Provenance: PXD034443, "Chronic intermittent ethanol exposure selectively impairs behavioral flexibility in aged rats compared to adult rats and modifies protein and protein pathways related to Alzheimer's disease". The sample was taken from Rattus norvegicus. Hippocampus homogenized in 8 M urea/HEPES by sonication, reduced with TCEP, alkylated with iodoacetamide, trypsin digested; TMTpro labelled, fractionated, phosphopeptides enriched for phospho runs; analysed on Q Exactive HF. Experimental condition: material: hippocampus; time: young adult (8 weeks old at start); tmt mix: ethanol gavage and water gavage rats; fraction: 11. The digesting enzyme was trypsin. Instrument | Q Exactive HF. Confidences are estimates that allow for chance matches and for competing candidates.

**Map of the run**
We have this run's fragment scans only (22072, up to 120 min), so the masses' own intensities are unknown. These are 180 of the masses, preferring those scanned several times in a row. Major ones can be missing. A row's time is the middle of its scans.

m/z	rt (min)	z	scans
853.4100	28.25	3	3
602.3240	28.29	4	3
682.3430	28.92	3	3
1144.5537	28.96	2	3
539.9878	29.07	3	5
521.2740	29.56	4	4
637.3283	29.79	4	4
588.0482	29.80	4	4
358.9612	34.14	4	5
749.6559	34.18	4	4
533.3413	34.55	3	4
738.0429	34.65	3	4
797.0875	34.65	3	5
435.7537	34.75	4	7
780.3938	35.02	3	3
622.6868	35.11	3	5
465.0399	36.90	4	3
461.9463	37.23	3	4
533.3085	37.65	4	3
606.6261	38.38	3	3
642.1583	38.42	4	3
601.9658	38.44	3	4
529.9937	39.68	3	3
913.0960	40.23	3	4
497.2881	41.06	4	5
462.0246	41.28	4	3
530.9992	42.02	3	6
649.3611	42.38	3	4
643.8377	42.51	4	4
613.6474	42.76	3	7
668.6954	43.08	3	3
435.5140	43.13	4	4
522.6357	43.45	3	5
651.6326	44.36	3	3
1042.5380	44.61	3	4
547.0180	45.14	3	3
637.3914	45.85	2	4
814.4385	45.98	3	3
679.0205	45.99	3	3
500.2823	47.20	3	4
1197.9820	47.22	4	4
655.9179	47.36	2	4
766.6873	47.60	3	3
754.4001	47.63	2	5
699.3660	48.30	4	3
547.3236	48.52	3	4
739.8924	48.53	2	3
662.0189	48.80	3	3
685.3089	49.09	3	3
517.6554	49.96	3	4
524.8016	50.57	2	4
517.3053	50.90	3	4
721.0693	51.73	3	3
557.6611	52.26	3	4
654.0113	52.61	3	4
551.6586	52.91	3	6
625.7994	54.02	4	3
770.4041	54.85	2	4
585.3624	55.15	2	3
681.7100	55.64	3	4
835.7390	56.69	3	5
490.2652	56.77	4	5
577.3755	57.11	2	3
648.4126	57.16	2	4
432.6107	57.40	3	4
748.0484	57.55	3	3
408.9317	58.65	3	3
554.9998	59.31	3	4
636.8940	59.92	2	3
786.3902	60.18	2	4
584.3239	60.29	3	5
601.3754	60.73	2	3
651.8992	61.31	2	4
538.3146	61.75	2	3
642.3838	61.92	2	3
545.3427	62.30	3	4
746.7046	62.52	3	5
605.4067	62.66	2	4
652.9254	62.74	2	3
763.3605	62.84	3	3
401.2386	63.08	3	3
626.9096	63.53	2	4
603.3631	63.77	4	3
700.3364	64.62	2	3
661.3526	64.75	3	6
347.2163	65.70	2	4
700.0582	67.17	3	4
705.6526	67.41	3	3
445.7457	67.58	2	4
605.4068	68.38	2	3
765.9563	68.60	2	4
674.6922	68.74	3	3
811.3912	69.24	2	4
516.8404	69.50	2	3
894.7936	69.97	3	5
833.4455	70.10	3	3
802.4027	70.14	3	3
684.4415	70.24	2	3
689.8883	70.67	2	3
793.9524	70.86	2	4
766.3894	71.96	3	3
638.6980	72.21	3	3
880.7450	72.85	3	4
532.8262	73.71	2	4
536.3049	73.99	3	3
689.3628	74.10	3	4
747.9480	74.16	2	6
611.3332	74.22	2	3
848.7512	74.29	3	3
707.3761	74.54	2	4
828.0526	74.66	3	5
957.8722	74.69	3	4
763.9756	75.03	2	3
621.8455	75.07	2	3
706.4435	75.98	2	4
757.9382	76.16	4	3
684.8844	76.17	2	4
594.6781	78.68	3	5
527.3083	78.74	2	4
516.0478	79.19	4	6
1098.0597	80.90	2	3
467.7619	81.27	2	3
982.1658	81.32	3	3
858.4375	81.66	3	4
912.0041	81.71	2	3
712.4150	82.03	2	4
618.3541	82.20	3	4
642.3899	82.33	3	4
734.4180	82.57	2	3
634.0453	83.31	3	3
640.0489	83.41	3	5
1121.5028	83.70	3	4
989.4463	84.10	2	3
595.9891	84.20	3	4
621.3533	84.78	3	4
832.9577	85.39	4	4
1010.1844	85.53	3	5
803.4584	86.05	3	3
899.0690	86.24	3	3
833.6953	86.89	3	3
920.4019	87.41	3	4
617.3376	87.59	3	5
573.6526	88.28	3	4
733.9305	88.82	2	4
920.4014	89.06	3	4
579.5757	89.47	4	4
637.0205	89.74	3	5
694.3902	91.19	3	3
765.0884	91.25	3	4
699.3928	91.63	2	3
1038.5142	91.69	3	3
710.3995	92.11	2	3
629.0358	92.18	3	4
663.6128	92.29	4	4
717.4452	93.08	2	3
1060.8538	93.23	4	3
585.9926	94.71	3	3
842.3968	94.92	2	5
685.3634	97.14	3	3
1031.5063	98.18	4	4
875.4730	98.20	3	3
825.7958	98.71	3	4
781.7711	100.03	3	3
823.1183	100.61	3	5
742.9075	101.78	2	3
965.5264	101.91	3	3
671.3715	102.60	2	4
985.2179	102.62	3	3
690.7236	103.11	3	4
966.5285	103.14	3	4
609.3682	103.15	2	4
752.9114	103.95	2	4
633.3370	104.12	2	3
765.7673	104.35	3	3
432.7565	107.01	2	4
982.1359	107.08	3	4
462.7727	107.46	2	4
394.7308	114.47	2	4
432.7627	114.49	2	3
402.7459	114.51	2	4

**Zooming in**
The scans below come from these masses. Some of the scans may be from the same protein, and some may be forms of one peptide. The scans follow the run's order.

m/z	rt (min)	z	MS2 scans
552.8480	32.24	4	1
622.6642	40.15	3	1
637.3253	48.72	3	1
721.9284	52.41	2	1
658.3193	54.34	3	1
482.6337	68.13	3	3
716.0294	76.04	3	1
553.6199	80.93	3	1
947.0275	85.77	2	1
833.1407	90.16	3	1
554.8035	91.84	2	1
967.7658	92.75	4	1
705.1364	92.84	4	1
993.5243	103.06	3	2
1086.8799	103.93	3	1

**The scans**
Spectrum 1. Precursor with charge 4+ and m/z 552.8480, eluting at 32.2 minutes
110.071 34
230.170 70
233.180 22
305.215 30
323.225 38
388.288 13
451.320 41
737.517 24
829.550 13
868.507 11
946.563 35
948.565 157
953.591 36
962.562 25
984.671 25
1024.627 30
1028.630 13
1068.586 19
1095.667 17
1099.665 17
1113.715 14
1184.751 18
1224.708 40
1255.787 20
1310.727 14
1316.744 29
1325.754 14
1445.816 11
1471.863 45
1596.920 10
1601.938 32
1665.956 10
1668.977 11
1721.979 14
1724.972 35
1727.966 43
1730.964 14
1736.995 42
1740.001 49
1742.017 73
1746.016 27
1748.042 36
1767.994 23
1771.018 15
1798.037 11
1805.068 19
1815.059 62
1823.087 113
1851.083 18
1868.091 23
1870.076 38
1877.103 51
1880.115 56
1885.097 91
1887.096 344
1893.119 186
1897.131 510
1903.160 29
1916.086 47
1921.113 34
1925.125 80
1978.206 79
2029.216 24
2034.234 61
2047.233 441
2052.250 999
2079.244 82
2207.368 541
Call: [+304.2071]-K[+304.2071]SEAAETK[+304.2071]K[+304.2071] [0.90]
Source protein: MAP7 domain-containing protein 1 (Map7d1, A0A8I5ZM56)
Fragment assignments: y8+ (1471.863), y1+ (451.320), b6+ (1224.708), b3+ (953.591), tag ion (305.215), b4+ (1024.627), y3+ (984.671), b1+ (737.517), y6+ (1255.787), y5+ (1184.751), b5+ (1095.667), y4+ (1113.715), b7+ (1325.754)

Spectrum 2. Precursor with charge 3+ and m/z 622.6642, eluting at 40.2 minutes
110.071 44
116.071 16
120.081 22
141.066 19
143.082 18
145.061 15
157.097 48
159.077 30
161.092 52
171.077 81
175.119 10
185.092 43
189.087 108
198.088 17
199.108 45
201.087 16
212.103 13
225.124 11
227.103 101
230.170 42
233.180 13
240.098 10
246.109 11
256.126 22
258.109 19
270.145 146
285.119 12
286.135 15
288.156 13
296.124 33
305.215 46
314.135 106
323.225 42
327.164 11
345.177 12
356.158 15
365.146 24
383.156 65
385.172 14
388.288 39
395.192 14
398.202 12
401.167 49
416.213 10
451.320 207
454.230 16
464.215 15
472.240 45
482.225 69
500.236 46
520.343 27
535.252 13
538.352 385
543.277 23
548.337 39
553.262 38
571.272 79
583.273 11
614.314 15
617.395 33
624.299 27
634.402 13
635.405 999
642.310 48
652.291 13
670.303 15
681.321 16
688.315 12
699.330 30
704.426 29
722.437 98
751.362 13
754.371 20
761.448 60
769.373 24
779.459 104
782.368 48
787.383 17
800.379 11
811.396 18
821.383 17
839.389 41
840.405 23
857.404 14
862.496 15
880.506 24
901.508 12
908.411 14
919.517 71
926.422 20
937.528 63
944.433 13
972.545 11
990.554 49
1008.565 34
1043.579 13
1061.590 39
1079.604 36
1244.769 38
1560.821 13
Call: TSVPESSVAAGTGSPSK[+304.2071] [0.95]
Source protein: LIM and calponin homology domains 1 (Limch1, A0A8I6ASI2)
Fragment assignments: y3+ (635.405), y2+ (538.352), y1+ (451.320), b3-H2O+ (270.145), b2+ (189.087), int(PES) (314.135), y5+ (779.459), int(PE) (227.103), y4+ (722.437), b2-H2O+ (171.077), int(PESSVA) (571.272), y7-H2O+ (919.517), y7+ (937.528), y5-H2O+ (761.448), a2+ (161.092), int(PESS) (401.167), y8-H2O+ (990.554), int(SP-CO) (157.097), int(PESSV) (500.236), tag ion (305.215), int(PE-CO) (199.108), int(SP) (185.092), y9-H2O+ (1061.590), y9+ (1079.604), y8+ (1008.565), int(PES-H2O) (296.124), y3-H2O+ (617.395), int(GT) (159.077), y4-H2O+ (704.426), y2-H2O+ (520.343), b8-H2O+ (769.373), y6+ (880.506), b9-H2O+ (840.405), int(GT-H2O) (141.066), int(AA) (143.082), b8+ (787.383), b7-H2O+ (670.303), int(GS) (145.061), y6-H2O+ (862.496), b3+ (288.156), y14-H2O+ (1560.821), b7+ (688.315), int(SSVA) (345.177), int(TGS) (246.109), b6-H2O+ (583.273)

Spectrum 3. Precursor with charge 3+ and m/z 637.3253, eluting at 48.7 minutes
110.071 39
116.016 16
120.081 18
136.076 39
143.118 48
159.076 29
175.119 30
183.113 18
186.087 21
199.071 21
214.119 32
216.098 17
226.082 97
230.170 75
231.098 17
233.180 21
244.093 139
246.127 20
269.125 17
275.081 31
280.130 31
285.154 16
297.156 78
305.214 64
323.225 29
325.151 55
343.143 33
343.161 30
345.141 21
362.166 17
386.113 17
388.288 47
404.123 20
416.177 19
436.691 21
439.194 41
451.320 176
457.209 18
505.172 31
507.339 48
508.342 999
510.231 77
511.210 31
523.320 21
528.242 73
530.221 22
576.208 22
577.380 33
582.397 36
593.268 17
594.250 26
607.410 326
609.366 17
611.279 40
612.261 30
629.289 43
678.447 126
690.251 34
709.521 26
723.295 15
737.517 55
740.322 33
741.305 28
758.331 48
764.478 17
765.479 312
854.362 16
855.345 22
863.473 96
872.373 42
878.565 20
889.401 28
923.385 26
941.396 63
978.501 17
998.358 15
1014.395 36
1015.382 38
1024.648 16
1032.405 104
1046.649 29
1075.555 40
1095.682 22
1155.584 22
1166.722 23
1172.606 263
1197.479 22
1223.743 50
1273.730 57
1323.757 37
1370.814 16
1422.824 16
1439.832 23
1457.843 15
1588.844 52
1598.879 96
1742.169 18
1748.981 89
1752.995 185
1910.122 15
Call: ENVNATENC[+57.0215]ISAVGK[+304.2071] [0.99]
Source protein: Importin 5 (Ipo5, A0ABK0LAL4)
Fragment assignments: y2+ (508.342), y3+ (607.410), y5+ (765.479), y1+ (451.320), b2+ (244.093), y4+ (678.447), b9+ (1032.405), b2-H2O+ (226.082), b5-H2O+ (510.231), b5+ (528.242), tag ion (305.214), b3-H2O+ (325.151), b7+ (758.331), b6+ (629.289), b8+ (872.373), b4-H2O+ (439.194), b6-H2O+ (611.279), b9-NH3+ (1015.382), b9-H2O+ (1014.395), b7-H2O+ (740.322), int(NV) (214.119), int(TENC[+57.0215]) (505.172), int(NC[+57.0215]) (275.081), b5-NH3+ (511.210), b3+ (343.161), b6-NH3+ (612.261), int(SA) (159.076), b7-NH3+ (741.305), b8-NH3+ (855.345), int(TEN) (345.141), int(NA) (186.087), int(ENC[+57.0215]) (404.123), y6+ (878.565), int(NATE) (416.177), b4+ (457.209), int(ENC[+57.0215]-H2O) (386.113), int(TE) (231.098), a2+ (216.098), b8-H2O+ (854.362), int(VNA) (285.154)

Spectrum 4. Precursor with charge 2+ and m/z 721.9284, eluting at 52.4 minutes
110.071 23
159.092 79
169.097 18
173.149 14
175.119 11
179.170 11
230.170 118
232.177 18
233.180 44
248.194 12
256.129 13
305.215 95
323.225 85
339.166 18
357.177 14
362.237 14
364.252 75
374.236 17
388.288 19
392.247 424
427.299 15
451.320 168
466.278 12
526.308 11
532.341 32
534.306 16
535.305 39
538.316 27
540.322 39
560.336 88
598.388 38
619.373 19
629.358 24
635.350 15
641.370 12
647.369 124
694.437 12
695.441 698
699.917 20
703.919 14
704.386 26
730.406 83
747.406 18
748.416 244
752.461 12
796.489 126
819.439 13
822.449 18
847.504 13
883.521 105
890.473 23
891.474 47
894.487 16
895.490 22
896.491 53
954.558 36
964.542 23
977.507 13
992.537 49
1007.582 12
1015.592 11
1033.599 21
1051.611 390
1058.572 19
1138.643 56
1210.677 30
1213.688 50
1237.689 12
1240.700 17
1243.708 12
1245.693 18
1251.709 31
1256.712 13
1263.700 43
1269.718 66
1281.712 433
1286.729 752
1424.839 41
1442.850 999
Call: [+304.2071]-SPASTPFK[+304.2071] [0.99]
Source protein: LIM and calponin homology domains 1 (Limch1, A0A8I6ASI2)
Fragment assignments: parent+ (1442.850), y3+ (695.441), b1+ (392.247), y7+ (1051.611), b5+ (748.416), y1+ (451.320), y4+ (796.489), b4+ (647.369), y5+ (883.521), tag ion (305.215), b3+ (560.336), b5-H2O+ (730.406), a1+ (364.252), b7+ (992.537), y2+ (598.388), y6+ (954.558), a3+ (532.341), b4-H2O+ (629.358), a7+ (964.542), y7-H2O+ (1033.599), a4+ (619.373), int(PA) (169.097), int(PAST) (357.177), int(PAS) (256.129), y7++ (526.308)

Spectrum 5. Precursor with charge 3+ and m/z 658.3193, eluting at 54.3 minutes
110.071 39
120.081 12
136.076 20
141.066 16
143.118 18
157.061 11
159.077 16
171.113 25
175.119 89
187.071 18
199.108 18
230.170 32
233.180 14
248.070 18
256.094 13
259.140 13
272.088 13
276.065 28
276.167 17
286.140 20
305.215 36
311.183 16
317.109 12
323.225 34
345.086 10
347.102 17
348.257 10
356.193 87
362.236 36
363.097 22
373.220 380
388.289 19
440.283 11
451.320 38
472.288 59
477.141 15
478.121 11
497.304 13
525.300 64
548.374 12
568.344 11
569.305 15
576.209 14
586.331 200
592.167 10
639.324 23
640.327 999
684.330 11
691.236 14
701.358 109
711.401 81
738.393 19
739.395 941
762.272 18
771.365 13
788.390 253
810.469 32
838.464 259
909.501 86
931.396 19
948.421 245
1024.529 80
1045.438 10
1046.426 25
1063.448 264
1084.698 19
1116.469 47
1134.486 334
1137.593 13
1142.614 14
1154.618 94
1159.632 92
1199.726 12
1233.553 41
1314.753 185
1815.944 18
Call: [+304.2071]-GYDVVADC[+57.0215]SDNVPTR at M+1 [0.99]
Source protein: Adenylyltransferase and sulfurtransferase MOCS3 (Mocs3, A0ABK0L1R3)
Fragment assignments: b3+ (640.327), b4+ (739.395), y3+ (373.220), y10+ (1134.486), y9+ (1063.448), b5+ (838.464), y7+ (788.390), y8+ (948.421), y5+ (586.331), y6+ (701.358), y1+ (175.119), y3-NH3+ (356.193), b6+ (909.501), a4+ (711.401), b7+ (1024.529), b2+ (525.300), y4+ (472.288), y10-H2O+ (1116.469), y11+ (1233.553), tag ion (305.215), b1+ (362.236), a5+ (810.469), int(DC[+57.0215]) (276.065), y9-NH3+ (1046.426), int(VA) (171.113), int(DC[+57.0215]S) (363.097), immonium Y (136.076), int(VAD) (286.140), y8-NH3+ (931.396), int(AD) (187.071), int(VA-CO) (143.118), int(PT) (199.108), int(C[+57.0215]S) (248.070), int(ADC[+57.0215]) (347.102), y2+ (276.167), int(AD-CO) (159.077), int(C[+57.0215]SDN) (477.141), y5-NH3+ (569.305), y7-NH3+ (771.365), y2-NH3+ (259.140), a2+ (497.304), int(SDN) (317.109), y6-NH3+ (684.330), int(DC[+57.0215]SD) (478.121), int(DC[+57.0215]S-H2O) (345.086), y9-H2O+ (1045.438)

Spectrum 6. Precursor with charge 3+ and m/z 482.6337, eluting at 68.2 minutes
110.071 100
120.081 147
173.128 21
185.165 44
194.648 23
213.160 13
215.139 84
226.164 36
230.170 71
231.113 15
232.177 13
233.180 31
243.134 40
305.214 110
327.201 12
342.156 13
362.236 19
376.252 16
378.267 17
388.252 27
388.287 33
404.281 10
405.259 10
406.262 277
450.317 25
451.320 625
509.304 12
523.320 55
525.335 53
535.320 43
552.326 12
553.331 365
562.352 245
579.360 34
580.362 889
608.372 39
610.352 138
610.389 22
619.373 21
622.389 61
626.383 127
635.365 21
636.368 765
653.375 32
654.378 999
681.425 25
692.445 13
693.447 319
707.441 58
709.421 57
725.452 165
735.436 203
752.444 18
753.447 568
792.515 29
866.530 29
Call: [+304.2071]-TFTVIEK[+304.2071] [0.99]
Source protein: Delta(3,5)-Delta(2,4)-dienoyl-CoA isomerase, mitochondrial (Ech1, Q62651)
Fragment assignments: b3+ (654.378), y2+ (580.362), b3-H2O+ (636.368), y1+ (451.320), b4+ (753.447), b2+ (553.331), y3+ (693.447), b1+ (406.262), y2-H2O+ (562.352), b4-H2O+ (735.436), a4+ (725.452), immonium F (120.081), a3+ (626.383), tag ion (305.214), int(IE-CO) (215.139), a2+ (525.335), int(VI-CO) (185.165), b2-H2O+ (535.320), int(IE) (243.134), y1++ (226.164), b5+ (866.530), y4+ (792.515), y4-NH3++ (388.252), a1+ (378.267), int(VI) (213.160)

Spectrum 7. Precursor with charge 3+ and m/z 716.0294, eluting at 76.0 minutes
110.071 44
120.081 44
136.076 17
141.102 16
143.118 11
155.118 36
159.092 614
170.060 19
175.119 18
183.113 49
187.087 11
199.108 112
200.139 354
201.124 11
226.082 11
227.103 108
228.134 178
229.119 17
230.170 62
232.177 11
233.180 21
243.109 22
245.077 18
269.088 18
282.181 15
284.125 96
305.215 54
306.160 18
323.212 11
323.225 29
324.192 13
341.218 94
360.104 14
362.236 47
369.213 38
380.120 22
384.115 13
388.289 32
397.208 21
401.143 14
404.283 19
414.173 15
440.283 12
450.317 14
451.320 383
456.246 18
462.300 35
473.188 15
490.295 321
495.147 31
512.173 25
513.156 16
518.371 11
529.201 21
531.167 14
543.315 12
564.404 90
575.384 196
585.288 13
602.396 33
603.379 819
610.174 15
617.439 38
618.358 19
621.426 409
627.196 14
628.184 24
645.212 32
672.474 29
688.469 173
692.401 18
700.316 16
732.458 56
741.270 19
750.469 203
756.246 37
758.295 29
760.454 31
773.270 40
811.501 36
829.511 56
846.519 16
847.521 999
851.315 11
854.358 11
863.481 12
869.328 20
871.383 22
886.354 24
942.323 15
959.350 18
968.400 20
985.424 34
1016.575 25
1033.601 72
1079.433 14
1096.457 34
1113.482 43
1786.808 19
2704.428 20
Call: NLIDEDGNNQWPEGLK[+304.2071] [0.99]
Source protein: Importin 5 (Ipo5, A0ABK0LAL4)
Fragment assignments: y5+ (847.521), immonium W (159.092), y3+ (621.426), y1+ (451.320), a2+ (200.139), y4+ (750.469), b2+ (228.134), int(PE-CO) (199.108), int(PE) (227.103), int(PEG) (284.125), b3+ (341.218), y2+ (564.404), y6+ (1033.601), y5-H2O+ (829.511), y4-H2O+ (732.458), tag ion (305.215), b10+ (1113.482), b9+ (985.424), b10-NH3+ (1096.457), y6-NH3+ (1016.575), int(NQ) (243.109), b8+ (871.383), int(PEGL) (397.208), b9-NH3+ (968.400), int(DE) (245.077), b4+ (456.246), int(ID) (229.119), b6+ (700.316), int(GNNQ) (414.173), int(IDED) (473.188), int(DGNN) (401.143), int(DED) (360.104), b3-NH3+ (324.192), b5+ (585.288), b3-H2O+ (323.212), b8-NH3+ (854.358), int(ID-CO) (201.124)

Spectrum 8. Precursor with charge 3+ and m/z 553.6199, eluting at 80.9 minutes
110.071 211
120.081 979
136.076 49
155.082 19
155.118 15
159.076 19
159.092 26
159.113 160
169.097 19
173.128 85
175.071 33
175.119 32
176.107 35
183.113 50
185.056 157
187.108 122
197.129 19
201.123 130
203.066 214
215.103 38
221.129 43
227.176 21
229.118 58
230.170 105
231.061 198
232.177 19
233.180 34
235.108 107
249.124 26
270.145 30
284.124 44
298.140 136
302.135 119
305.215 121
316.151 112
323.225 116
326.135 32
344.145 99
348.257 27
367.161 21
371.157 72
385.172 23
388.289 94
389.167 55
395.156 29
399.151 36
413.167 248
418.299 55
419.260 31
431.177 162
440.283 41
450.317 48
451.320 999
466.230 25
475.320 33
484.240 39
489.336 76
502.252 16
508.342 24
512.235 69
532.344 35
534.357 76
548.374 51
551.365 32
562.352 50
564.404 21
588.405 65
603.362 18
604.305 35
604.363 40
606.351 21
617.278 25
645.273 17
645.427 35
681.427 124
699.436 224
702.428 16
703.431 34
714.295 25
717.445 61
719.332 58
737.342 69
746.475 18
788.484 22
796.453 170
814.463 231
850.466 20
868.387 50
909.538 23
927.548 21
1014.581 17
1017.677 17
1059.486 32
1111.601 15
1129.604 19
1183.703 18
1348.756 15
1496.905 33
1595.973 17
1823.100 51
Call: DDISVDSLDFTK[+304.2071] [0.99]
Source protein: Serine/threonine-protein phosphatase 2A 55 kDa regulatory subunit B gamma isoform (Ppp2r2c, P97888)
Fragment assignments: y1+ (451.320), immonium F (120.081), b4-H2O+ (413.167), y4+ (814.463), y3+ (699.436), a2+ (203.066), b2+ (231.061), y4-H2O+ (796.453), b4+ (431.177), int(SV-CO) (159.113), int(IS) (201.123), y3-H2O+ (681.427), int(SV) (187.108), tag ion (305.215), int(SVD) (302.135), a3+ (316.151), b3+ (344.145), int(IS-CO) (173.128), y2-H2O+ (534.357), b5-H2O+ (512.235), int(DI) (229.118), int(SVDS) (389.167), int(IS-H2O) (183.113), int(SVD-H2O) (284.124), int(FT-CO) (221.129), int(VD) (215.103), b3-H2O+ (326.135), int(FT) (249.124), a6+ (617.278), b7-H2O+ (714.295), y5-H2O+ (909.538), y5+ (927.548), y7+ (1129.604), int(SV-H2O) (169.097), b6+ (645.273), y6+ (1014.581), y7-H2O+ (1111.601)

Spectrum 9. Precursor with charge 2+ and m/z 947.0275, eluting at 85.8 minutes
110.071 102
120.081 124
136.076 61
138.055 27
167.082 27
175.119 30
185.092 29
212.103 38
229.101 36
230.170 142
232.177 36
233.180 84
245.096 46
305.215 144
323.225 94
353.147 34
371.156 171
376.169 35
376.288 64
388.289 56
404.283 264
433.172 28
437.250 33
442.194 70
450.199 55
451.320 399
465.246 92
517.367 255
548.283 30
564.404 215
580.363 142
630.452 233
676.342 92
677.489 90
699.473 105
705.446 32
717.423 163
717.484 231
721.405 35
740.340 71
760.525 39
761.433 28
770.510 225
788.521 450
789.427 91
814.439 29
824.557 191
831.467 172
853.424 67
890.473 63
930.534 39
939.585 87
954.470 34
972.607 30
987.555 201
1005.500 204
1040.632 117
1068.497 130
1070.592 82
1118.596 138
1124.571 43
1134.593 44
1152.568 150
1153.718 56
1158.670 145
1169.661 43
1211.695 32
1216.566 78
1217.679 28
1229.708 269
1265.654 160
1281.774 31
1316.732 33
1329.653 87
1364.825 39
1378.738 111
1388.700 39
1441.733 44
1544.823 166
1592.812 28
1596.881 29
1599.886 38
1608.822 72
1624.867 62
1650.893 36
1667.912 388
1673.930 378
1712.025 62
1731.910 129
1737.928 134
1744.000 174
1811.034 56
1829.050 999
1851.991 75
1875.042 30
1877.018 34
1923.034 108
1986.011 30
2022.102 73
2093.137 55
Call: [+304.2071]-C[+57.0215]M[+15.9949]QLTDFILK[+304.2071] [0.99]
Source protein: Large ribosomal subunit protein eL14 (Rpl14, Q63507)
Fragment assignments: y1+ (451.320), y2+ (564.404), b6-CH4SO+ (1005.500), y4+ (824.557), b8-CH4SO+ (1265.654), b7-CH4SO+ (1152.568), tag ion (305.215), immonium F (120.081), y6+ (1040.632), b9-CH4SO+ (1378.738), b1+ (465.246), b3-CH4SO+ (676.342), b4-CH4SO+ (789.427), y3+ (677.489), y5+ (939.585), b8+ (1329.653), b7+ (1216.566), b3+ (740.340), b4+ (853.424), b5-CH4SO+ (890.473), y7+ (1153.718), b5+ (954.470), a1+ (437.250), y8+ (1281.774), b2-CH4SO+ (548.283)

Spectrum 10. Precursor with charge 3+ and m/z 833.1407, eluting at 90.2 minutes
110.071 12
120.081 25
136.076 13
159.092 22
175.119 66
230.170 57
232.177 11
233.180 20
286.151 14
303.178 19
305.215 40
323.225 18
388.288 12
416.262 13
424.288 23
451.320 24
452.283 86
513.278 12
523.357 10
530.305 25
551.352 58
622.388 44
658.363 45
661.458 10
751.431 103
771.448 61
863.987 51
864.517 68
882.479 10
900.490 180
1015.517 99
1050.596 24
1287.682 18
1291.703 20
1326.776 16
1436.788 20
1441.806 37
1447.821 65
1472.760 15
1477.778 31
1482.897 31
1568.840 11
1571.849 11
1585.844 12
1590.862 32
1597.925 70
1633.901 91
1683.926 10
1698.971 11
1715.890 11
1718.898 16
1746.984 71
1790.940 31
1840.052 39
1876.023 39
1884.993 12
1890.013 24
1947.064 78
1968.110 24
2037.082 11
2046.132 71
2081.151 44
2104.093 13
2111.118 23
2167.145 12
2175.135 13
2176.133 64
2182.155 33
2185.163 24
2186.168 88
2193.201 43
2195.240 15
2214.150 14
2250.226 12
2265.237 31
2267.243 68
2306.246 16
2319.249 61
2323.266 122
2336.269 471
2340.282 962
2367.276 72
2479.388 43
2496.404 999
Call: [+304.2071]-FVAELWK[+304.2071]DEIQNIQR [0.99]
Source protein: Myosin-10 (Myh10, A0A8I6GLM0)
Fragment assignments: y7+ (900.490), b4+ (751.431), y8+ (1015.517), y10+ (1633.901), b1+ (452.283), y13+ (1947.064), y11+ (1746.984), y14+ (2046.132), b8+ (1597.925), b5+ (864.517), y1+ (175.119), y9+ (1447.821), y6+ (771.448), b2+ (551.352), b9++ (863.987), y5+ (658.363), b3+ (622.388), tag ion (305.215), y12+ (1876.023), b10+ (1840.052), b7+ (1482.897), immonium F (120.081), y4+ (530.305), b11+ (1968.110), b6+ (1050.596), a1+ (424.288), immonium W (159.092), y2+ (303.178), b13+ (2195.240), y2-NH3+ (286.151), y3+ (416.262), y4-NH3+ (513.278), y7-H2O+ (882.479), a2+ (523.357)

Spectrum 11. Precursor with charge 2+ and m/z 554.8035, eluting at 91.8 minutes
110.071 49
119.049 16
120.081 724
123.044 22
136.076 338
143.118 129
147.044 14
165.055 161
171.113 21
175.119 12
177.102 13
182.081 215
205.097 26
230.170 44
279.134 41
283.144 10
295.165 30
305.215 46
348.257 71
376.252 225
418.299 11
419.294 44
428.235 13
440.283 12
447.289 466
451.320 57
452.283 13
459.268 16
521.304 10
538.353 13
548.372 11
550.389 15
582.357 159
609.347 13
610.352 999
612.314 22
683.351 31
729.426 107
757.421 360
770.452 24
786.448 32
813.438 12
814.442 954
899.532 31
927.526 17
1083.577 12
Call: [+304.2071]-AAYFGIY [0.98]
Source protein: ADP/ATP translocase 2 (Slc25a5, Q09073)
Fragment assignments: b3+ (610.352), b5+ (814.442), immonium F (120.081), b2+ (447.289), b4+ (757.421), immonium Y (136.076), b1+ (376.252), y1+ (182.081), a3+ (582.357), int(GI-CO) (143.118), a4+ (729.426), a1+ (348.257), tag ion (305.215), a2+ (419.294), a5+ (786.448), a6+ (899.532), y2+ (295.165), int(FG) (205.097), int(GI) (171.113), b6+ (927.526), int(FG-CO) (177.102)

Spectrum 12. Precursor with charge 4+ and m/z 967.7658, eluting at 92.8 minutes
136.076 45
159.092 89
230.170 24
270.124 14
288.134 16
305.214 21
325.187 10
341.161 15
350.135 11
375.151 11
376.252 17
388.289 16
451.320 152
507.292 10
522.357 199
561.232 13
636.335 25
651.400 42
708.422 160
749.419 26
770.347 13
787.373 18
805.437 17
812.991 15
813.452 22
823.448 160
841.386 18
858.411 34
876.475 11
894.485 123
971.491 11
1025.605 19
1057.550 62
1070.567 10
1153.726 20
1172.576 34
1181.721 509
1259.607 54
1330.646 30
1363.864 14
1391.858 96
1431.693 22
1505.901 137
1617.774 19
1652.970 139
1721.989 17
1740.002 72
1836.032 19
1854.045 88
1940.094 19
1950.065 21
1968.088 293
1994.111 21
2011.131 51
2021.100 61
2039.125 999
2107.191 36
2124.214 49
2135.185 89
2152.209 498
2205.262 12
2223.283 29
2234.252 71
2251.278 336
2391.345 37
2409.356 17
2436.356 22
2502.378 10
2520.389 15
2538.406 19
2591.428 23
Call: [+304.2071]-AMELK[+304.2071]PLNFSNNALVWTASDYADGEAK[+304.2071] [0.99]
Source protein: E3 SUMO-protein ligase RanBP2 (Ranbp2, A0A8I5YC36)
Fragment assignments: b13+ (2039.125), b5+ (1181.721), b14+ (2152.209), b15+ (2251.278), b12+ (1968.088), y2+ (522.357), y4+ (708.422), y5+ (823.448), y1+ (451.320), b9+ (1652.970), b8+ (1505.901), y6+ (894.485), b7+ (1391.858), immonium W (159.092), b14-NH3+ (2135.185), b11+ (1854.045), b10+ (1740.002), b15-NH3+ (2234.252), y7+ (1057.550), b13-H2O+ (2021.100), y9+ (1259.607), a13+ (2011.131), a14+ (2124.214), immonium Y (136.076), y3+ (651.400), y8+ (1172.576), y10+ (1330.646), a15+ (2223.283), b4+ (749.419), b3+ (636.335), b18-H2O+ (2591.428), y11+ (1431.693), tag ion (305.214), b12-H2O+ (1950.065), a5+ (1153.726), a12+ (1940.094), b17+ (2538.406), b11-H2O+ (1836.032), y12+ (1617.774), b10-H2O+ (1721.989), y5-H2O+ (805.437), b1+ (376.252), int(WT) (288.134), b17-H2O+ (2520.389), int(WT-H2O) (270.124), a7+ (1363.864), y6-H2O+ (876.475), int(DYA) (350.135), int(TASD) (375.151), int(PLN) (325.187), b2+ (507.292)

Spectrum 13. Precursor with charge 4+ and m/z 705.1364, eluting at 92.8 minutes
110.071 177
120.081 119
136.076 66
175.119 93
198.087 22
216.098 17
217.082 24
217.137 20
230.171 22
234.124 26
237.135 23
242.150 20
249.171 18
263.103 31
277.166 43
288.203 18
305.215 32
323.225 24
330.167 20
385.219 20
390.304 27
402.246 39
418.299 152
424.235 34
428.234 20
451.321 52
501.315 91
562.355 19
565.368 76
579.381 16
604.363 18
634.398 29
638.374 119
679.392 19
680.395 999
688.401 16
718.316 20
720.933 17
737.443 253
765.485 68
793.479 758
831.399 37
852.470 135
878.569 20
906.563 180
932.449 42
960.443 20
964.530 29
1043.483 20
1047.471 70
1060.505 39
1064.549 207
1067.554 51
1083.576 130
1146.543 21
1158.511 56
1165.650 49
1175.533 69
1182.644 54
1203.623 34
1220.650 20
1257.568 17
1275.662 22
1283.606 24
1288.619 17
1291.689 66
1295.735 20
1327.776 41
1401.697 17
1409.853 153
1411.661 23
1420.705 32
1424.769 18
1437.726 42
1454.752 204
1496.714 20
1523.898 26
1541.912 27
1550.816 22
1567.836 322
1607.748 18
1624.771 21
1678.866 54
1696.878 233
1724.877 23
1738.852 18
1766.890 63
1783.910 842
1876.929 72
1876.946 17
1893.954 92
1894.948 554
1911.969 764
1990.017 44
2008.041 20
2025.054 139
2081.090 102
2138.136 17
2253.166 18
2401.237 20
Call: [+304.2071]-LFDLIQSELYARPDDVHVNIR [0.99]
Source protein: E3 SUMO-protein ligase RanBP2 (Ranbp2, A0A8I5YC36)
Fragment assignments: b3+ (680.395), y15+ (1783.910), y16+ (1911.969), b4+ (793.479), y16-NH3+ (1894.948), y13+ (1567.836), y6+ (737.443), y14+ (1696.878), y9+ (1064.549), y12+ (1454.752), b5+ (906.563), immonium H (110.071), b1+ (418.299), y17+ (2025.054), y7+ (852.470), immonium F (120.081), y5+ (638.374), b15+ (2081.090), y1+ (175.119), y16-H2O+ (1893.954), y4+ (501.315), b2+ (565.368), a4+ (765.485), immonium Y (136.076), y11+ (1291.689), y15-NH3+ (1766.890), y14-H2O+ (1678.866), y12-NH3+ (1437.726), y3+ (402.246), y10-NH3+ (1203.623), tag ion (305.215), int(FD) (263.103), a1+ (390.304), int(SE) (217.082), int(VH) (237.135), int(QS-H2O) (198.087), y13-NH3+ (1550.816), int(SEL) (330.167), a5+ (878.569), y17-NH3+ (2008.041), int(IQ) (242.150), y10+ (1220.650), y3-NH3+ (385.219), y19+ (2253.166), y2+ (288.203), y18+ (2138.136), int(QS) (216.098)

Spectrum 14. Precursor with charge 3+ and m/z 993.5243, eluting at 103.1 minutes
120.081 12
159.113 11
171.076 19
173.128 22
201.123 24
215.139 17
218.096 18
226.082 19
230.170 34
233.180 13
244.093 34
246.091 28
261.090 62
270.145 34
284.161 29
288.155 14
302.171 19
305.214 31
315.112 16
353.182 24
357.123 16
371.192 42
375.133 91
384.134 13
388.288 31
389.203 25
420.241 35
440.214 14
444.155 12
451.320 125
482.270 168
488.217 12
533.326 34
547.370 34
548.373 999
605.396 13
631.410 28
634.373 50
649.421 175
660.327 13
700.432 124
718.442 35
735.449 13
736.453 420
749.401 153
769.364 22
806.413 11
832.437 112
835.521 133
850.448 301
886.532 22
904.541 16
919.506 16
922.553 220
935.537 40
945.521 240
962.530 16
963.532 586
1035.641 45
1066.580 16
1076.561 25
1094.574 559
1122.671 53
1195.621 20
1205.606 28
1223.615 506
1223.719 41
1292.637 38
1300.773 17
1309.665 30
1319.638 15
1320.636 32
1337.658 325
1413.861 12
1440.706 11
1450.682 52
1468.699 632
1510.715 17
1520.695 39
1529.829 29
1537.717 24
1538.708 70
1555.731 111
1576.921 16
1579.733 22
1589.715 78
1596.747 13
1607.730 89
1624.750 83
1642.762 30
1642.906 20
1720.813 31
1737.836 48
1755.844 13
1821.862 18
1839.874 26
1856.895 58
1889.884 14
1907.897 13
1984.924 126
Call: [+304.2071]-DLTDTLMENMSSLTSLSVSTPK[+304.2071] [0.99]
Source protein: SCY1-like protein 2 (Scyl2, A0A0G2JVC2)
Fragment assignments: y2+ (548.373), b10+ (1468.699), b6+ (963.532), b7+ (1094.574), b8+ (1223.615), y4+ (736.453), b9+ (1337.658), b5+ (850.448), b6-H2O+ (945.521), y6+ (922.553), y3+ (649.421), b4+ (749.401), y5+ (835.521), y1+ (451.320), b5-H2O+ (832.437), b11+ (1555.731), int(MEN) (375.133), b12-H2O+ (1624.750), b11-NH3+ (1538.708), int(ME) (261.090), b14+ (1856.895), y8+ (1122.671), b10-H2O+ (1450.682), b3+ (634.373), b13-H2O+ (1737.836), y7+ (1035.641), y9+ (1223.719), a6+ (935.537), b1+ (420.241), y4-H2O+ (718.442), int(EN) (244.093), int(SSL-H2O) (270.145), b2+ (533.326), b9-NH3+ (1320.636), tag ion (305.214), b12+ (1642.762), a9+ (1309.665), int(SLT-H2O) (284.161), int(NM) (246.091), b8-H2O+ (1205.606), y3-H2O+ (631.410), b14-NH3+ (1839.874), int(SSLT) (389.203), b7-H2O+ (1076.561), b11-H2O+ (1537.717), int(SL) (201.123), int(SL-CO) (173.128), a8+ (1195.621), int(SLT) (302.171), int(EN-H2O) (226.082), int(NM-CO) (218.096), int(LT) (215.139), int(MEN-H2O) (357.123), y6-H2O+ (904.541), a7+ (1066.580), b9-H2O+ (1319.638), int(SSL) (288.155), b13+ (1755.844), int(LMEN) (488.217), a10+ (1440.706)

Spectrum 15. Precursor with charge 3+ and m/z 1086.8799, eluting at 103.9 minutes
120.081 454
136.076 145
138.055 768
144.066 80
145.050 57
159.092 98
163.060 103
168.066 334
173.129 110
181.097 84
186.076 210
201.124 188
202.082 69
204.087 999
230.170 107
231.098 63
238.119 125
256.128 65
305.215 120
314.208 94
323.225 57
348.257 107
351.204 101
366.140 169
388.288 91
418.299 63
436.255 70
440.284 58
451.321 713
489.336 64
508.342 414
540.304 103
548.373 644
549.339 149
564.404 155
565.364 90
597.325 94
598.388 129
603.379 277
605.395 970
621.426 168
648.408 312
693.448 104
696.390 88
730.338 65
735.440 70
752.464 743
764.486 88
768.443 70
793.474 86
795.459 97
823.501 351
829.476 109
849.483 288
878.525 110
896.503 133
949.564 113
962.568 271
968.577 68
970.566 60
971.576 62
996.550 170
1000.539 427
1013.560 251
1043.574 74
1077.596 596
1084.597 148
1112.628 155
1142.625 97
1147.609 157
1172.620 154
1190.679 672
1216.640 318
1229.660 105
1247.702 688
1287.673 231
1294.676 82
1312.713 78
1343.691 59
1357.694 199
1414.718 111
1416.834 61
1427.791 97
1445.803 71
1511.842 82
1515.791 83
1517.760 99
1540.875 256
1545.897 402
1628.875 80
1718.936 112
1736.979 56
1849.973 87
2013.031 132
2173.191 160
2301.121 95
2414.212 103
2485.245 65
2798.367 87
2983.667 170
Call: TVLFGFGSGTGLSFADLASSNSGDFAFGPK[+304.2071] [0.90]
Source protein: E3 SUMO-protein ligase RanBP2 (Ranbp2, A0A8I5YC36)
Fragment assignments: y3+ (605.395), y4+ (752.464), y1+ (451.321), y2+ (548.373), immonium F (120.081), y5+ (823.501), b2+ (201.124), tag ion (305.215), a2+ (173.129), y9+ (1229.660), y12+ (1517.760), y8+ (1142.625), b3+ (314.208), y26+ (2798.367), y4-NH3+ (735.440), int(GSG) (202.082), y6+ isotope (971.576), y6+ (970.566), y10+ (1343.691)

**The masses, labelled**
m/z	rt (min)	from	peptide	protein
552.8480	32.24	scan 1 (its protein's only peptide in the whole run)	[+304.2071]-K[+304.2071]SEAAETK[+304.2071]K[+304.2071]	Map7d1 (rests on one peptide)
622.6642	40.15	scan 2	TSVPESSVAAGTGSPSK[+304.2071]	Limch1
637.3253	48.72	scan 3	ENVNATENC[+57.0215]ISAVGK[+304.2071]	Ipo5
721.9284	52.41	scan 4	[+304.2071]-SPASTPFK[+304.2071]	Limch1
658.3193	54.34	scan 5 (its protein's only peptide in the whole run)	[+304.2071]-GYDVVADC[+57.0215]SDNVPTR at M+1	Mocs3 (rests on one peptide)
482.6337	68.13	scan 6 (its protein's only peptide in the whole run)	[+304.2071]-TFTVIEK[+304.2071]	Ech1 (rests on one peptide)
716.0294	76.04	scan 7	NLIDEDGNNQWPEGLK[+304.2071]	Ipo5
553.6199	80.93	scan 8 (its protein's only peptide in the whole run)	DDISVDSLDFTK[+304.2071]	Ppp2r2c (rests on one peptide)
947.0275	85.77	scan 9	[+304.2071]-C[+57.0215]M[+15.9949]QLTDFILK[+304.2071]	Rpl14
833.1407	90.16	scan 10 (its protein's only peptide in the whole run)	[+304.2071]-FVAELWK[+304.2071]DEIQNIQR	Myh10 (rests on one peptide)
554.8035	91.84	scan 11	[+304.2071]-AAYFGIY	Slc25a5
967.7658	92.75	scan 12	[+304.2071]-AMELK[+304.2071]PLNFSNNALVWTASDYADGEAK[+304.2071]	Ranbp2
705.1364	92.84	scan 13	[+304.2071]-LFDLIQSELYARPDDVHVNIR	Ranbp2
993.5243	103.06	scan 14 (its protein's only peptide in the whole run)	[+304.2071]-DLTDTLMENMSSLTSLSVSTPK[+304.2071]	Scyl2 (rests on one peptide)
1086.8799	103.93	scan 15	TVLFGFGSGTGLSFADLASSNSGDFAFGPK[+304.2071]	Ranbp2

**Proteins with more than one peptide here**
- Scans 2 and 4: 2 peptides of LIM and calponin homology domains 1 (Limch1, A0A8I6ASI2). These scans cover residues 498-514 and 746-753 of its 1073 residues.
- Scans 3 and 7: 2 peptides of Importin 5 (Ipo5, A0ABK0LAL4). These scans cover residues 264-279 and 1109-1123 of its 1242 residues.
- Scans 12, 13 and 15: 3 peptides of E3 SUMO-protein ligase RanBP2 (Ranbp2, A0A8I5YC36). These scans cover residues 150-170, 2732-2761 and 2880-2906 of its 3114 residues.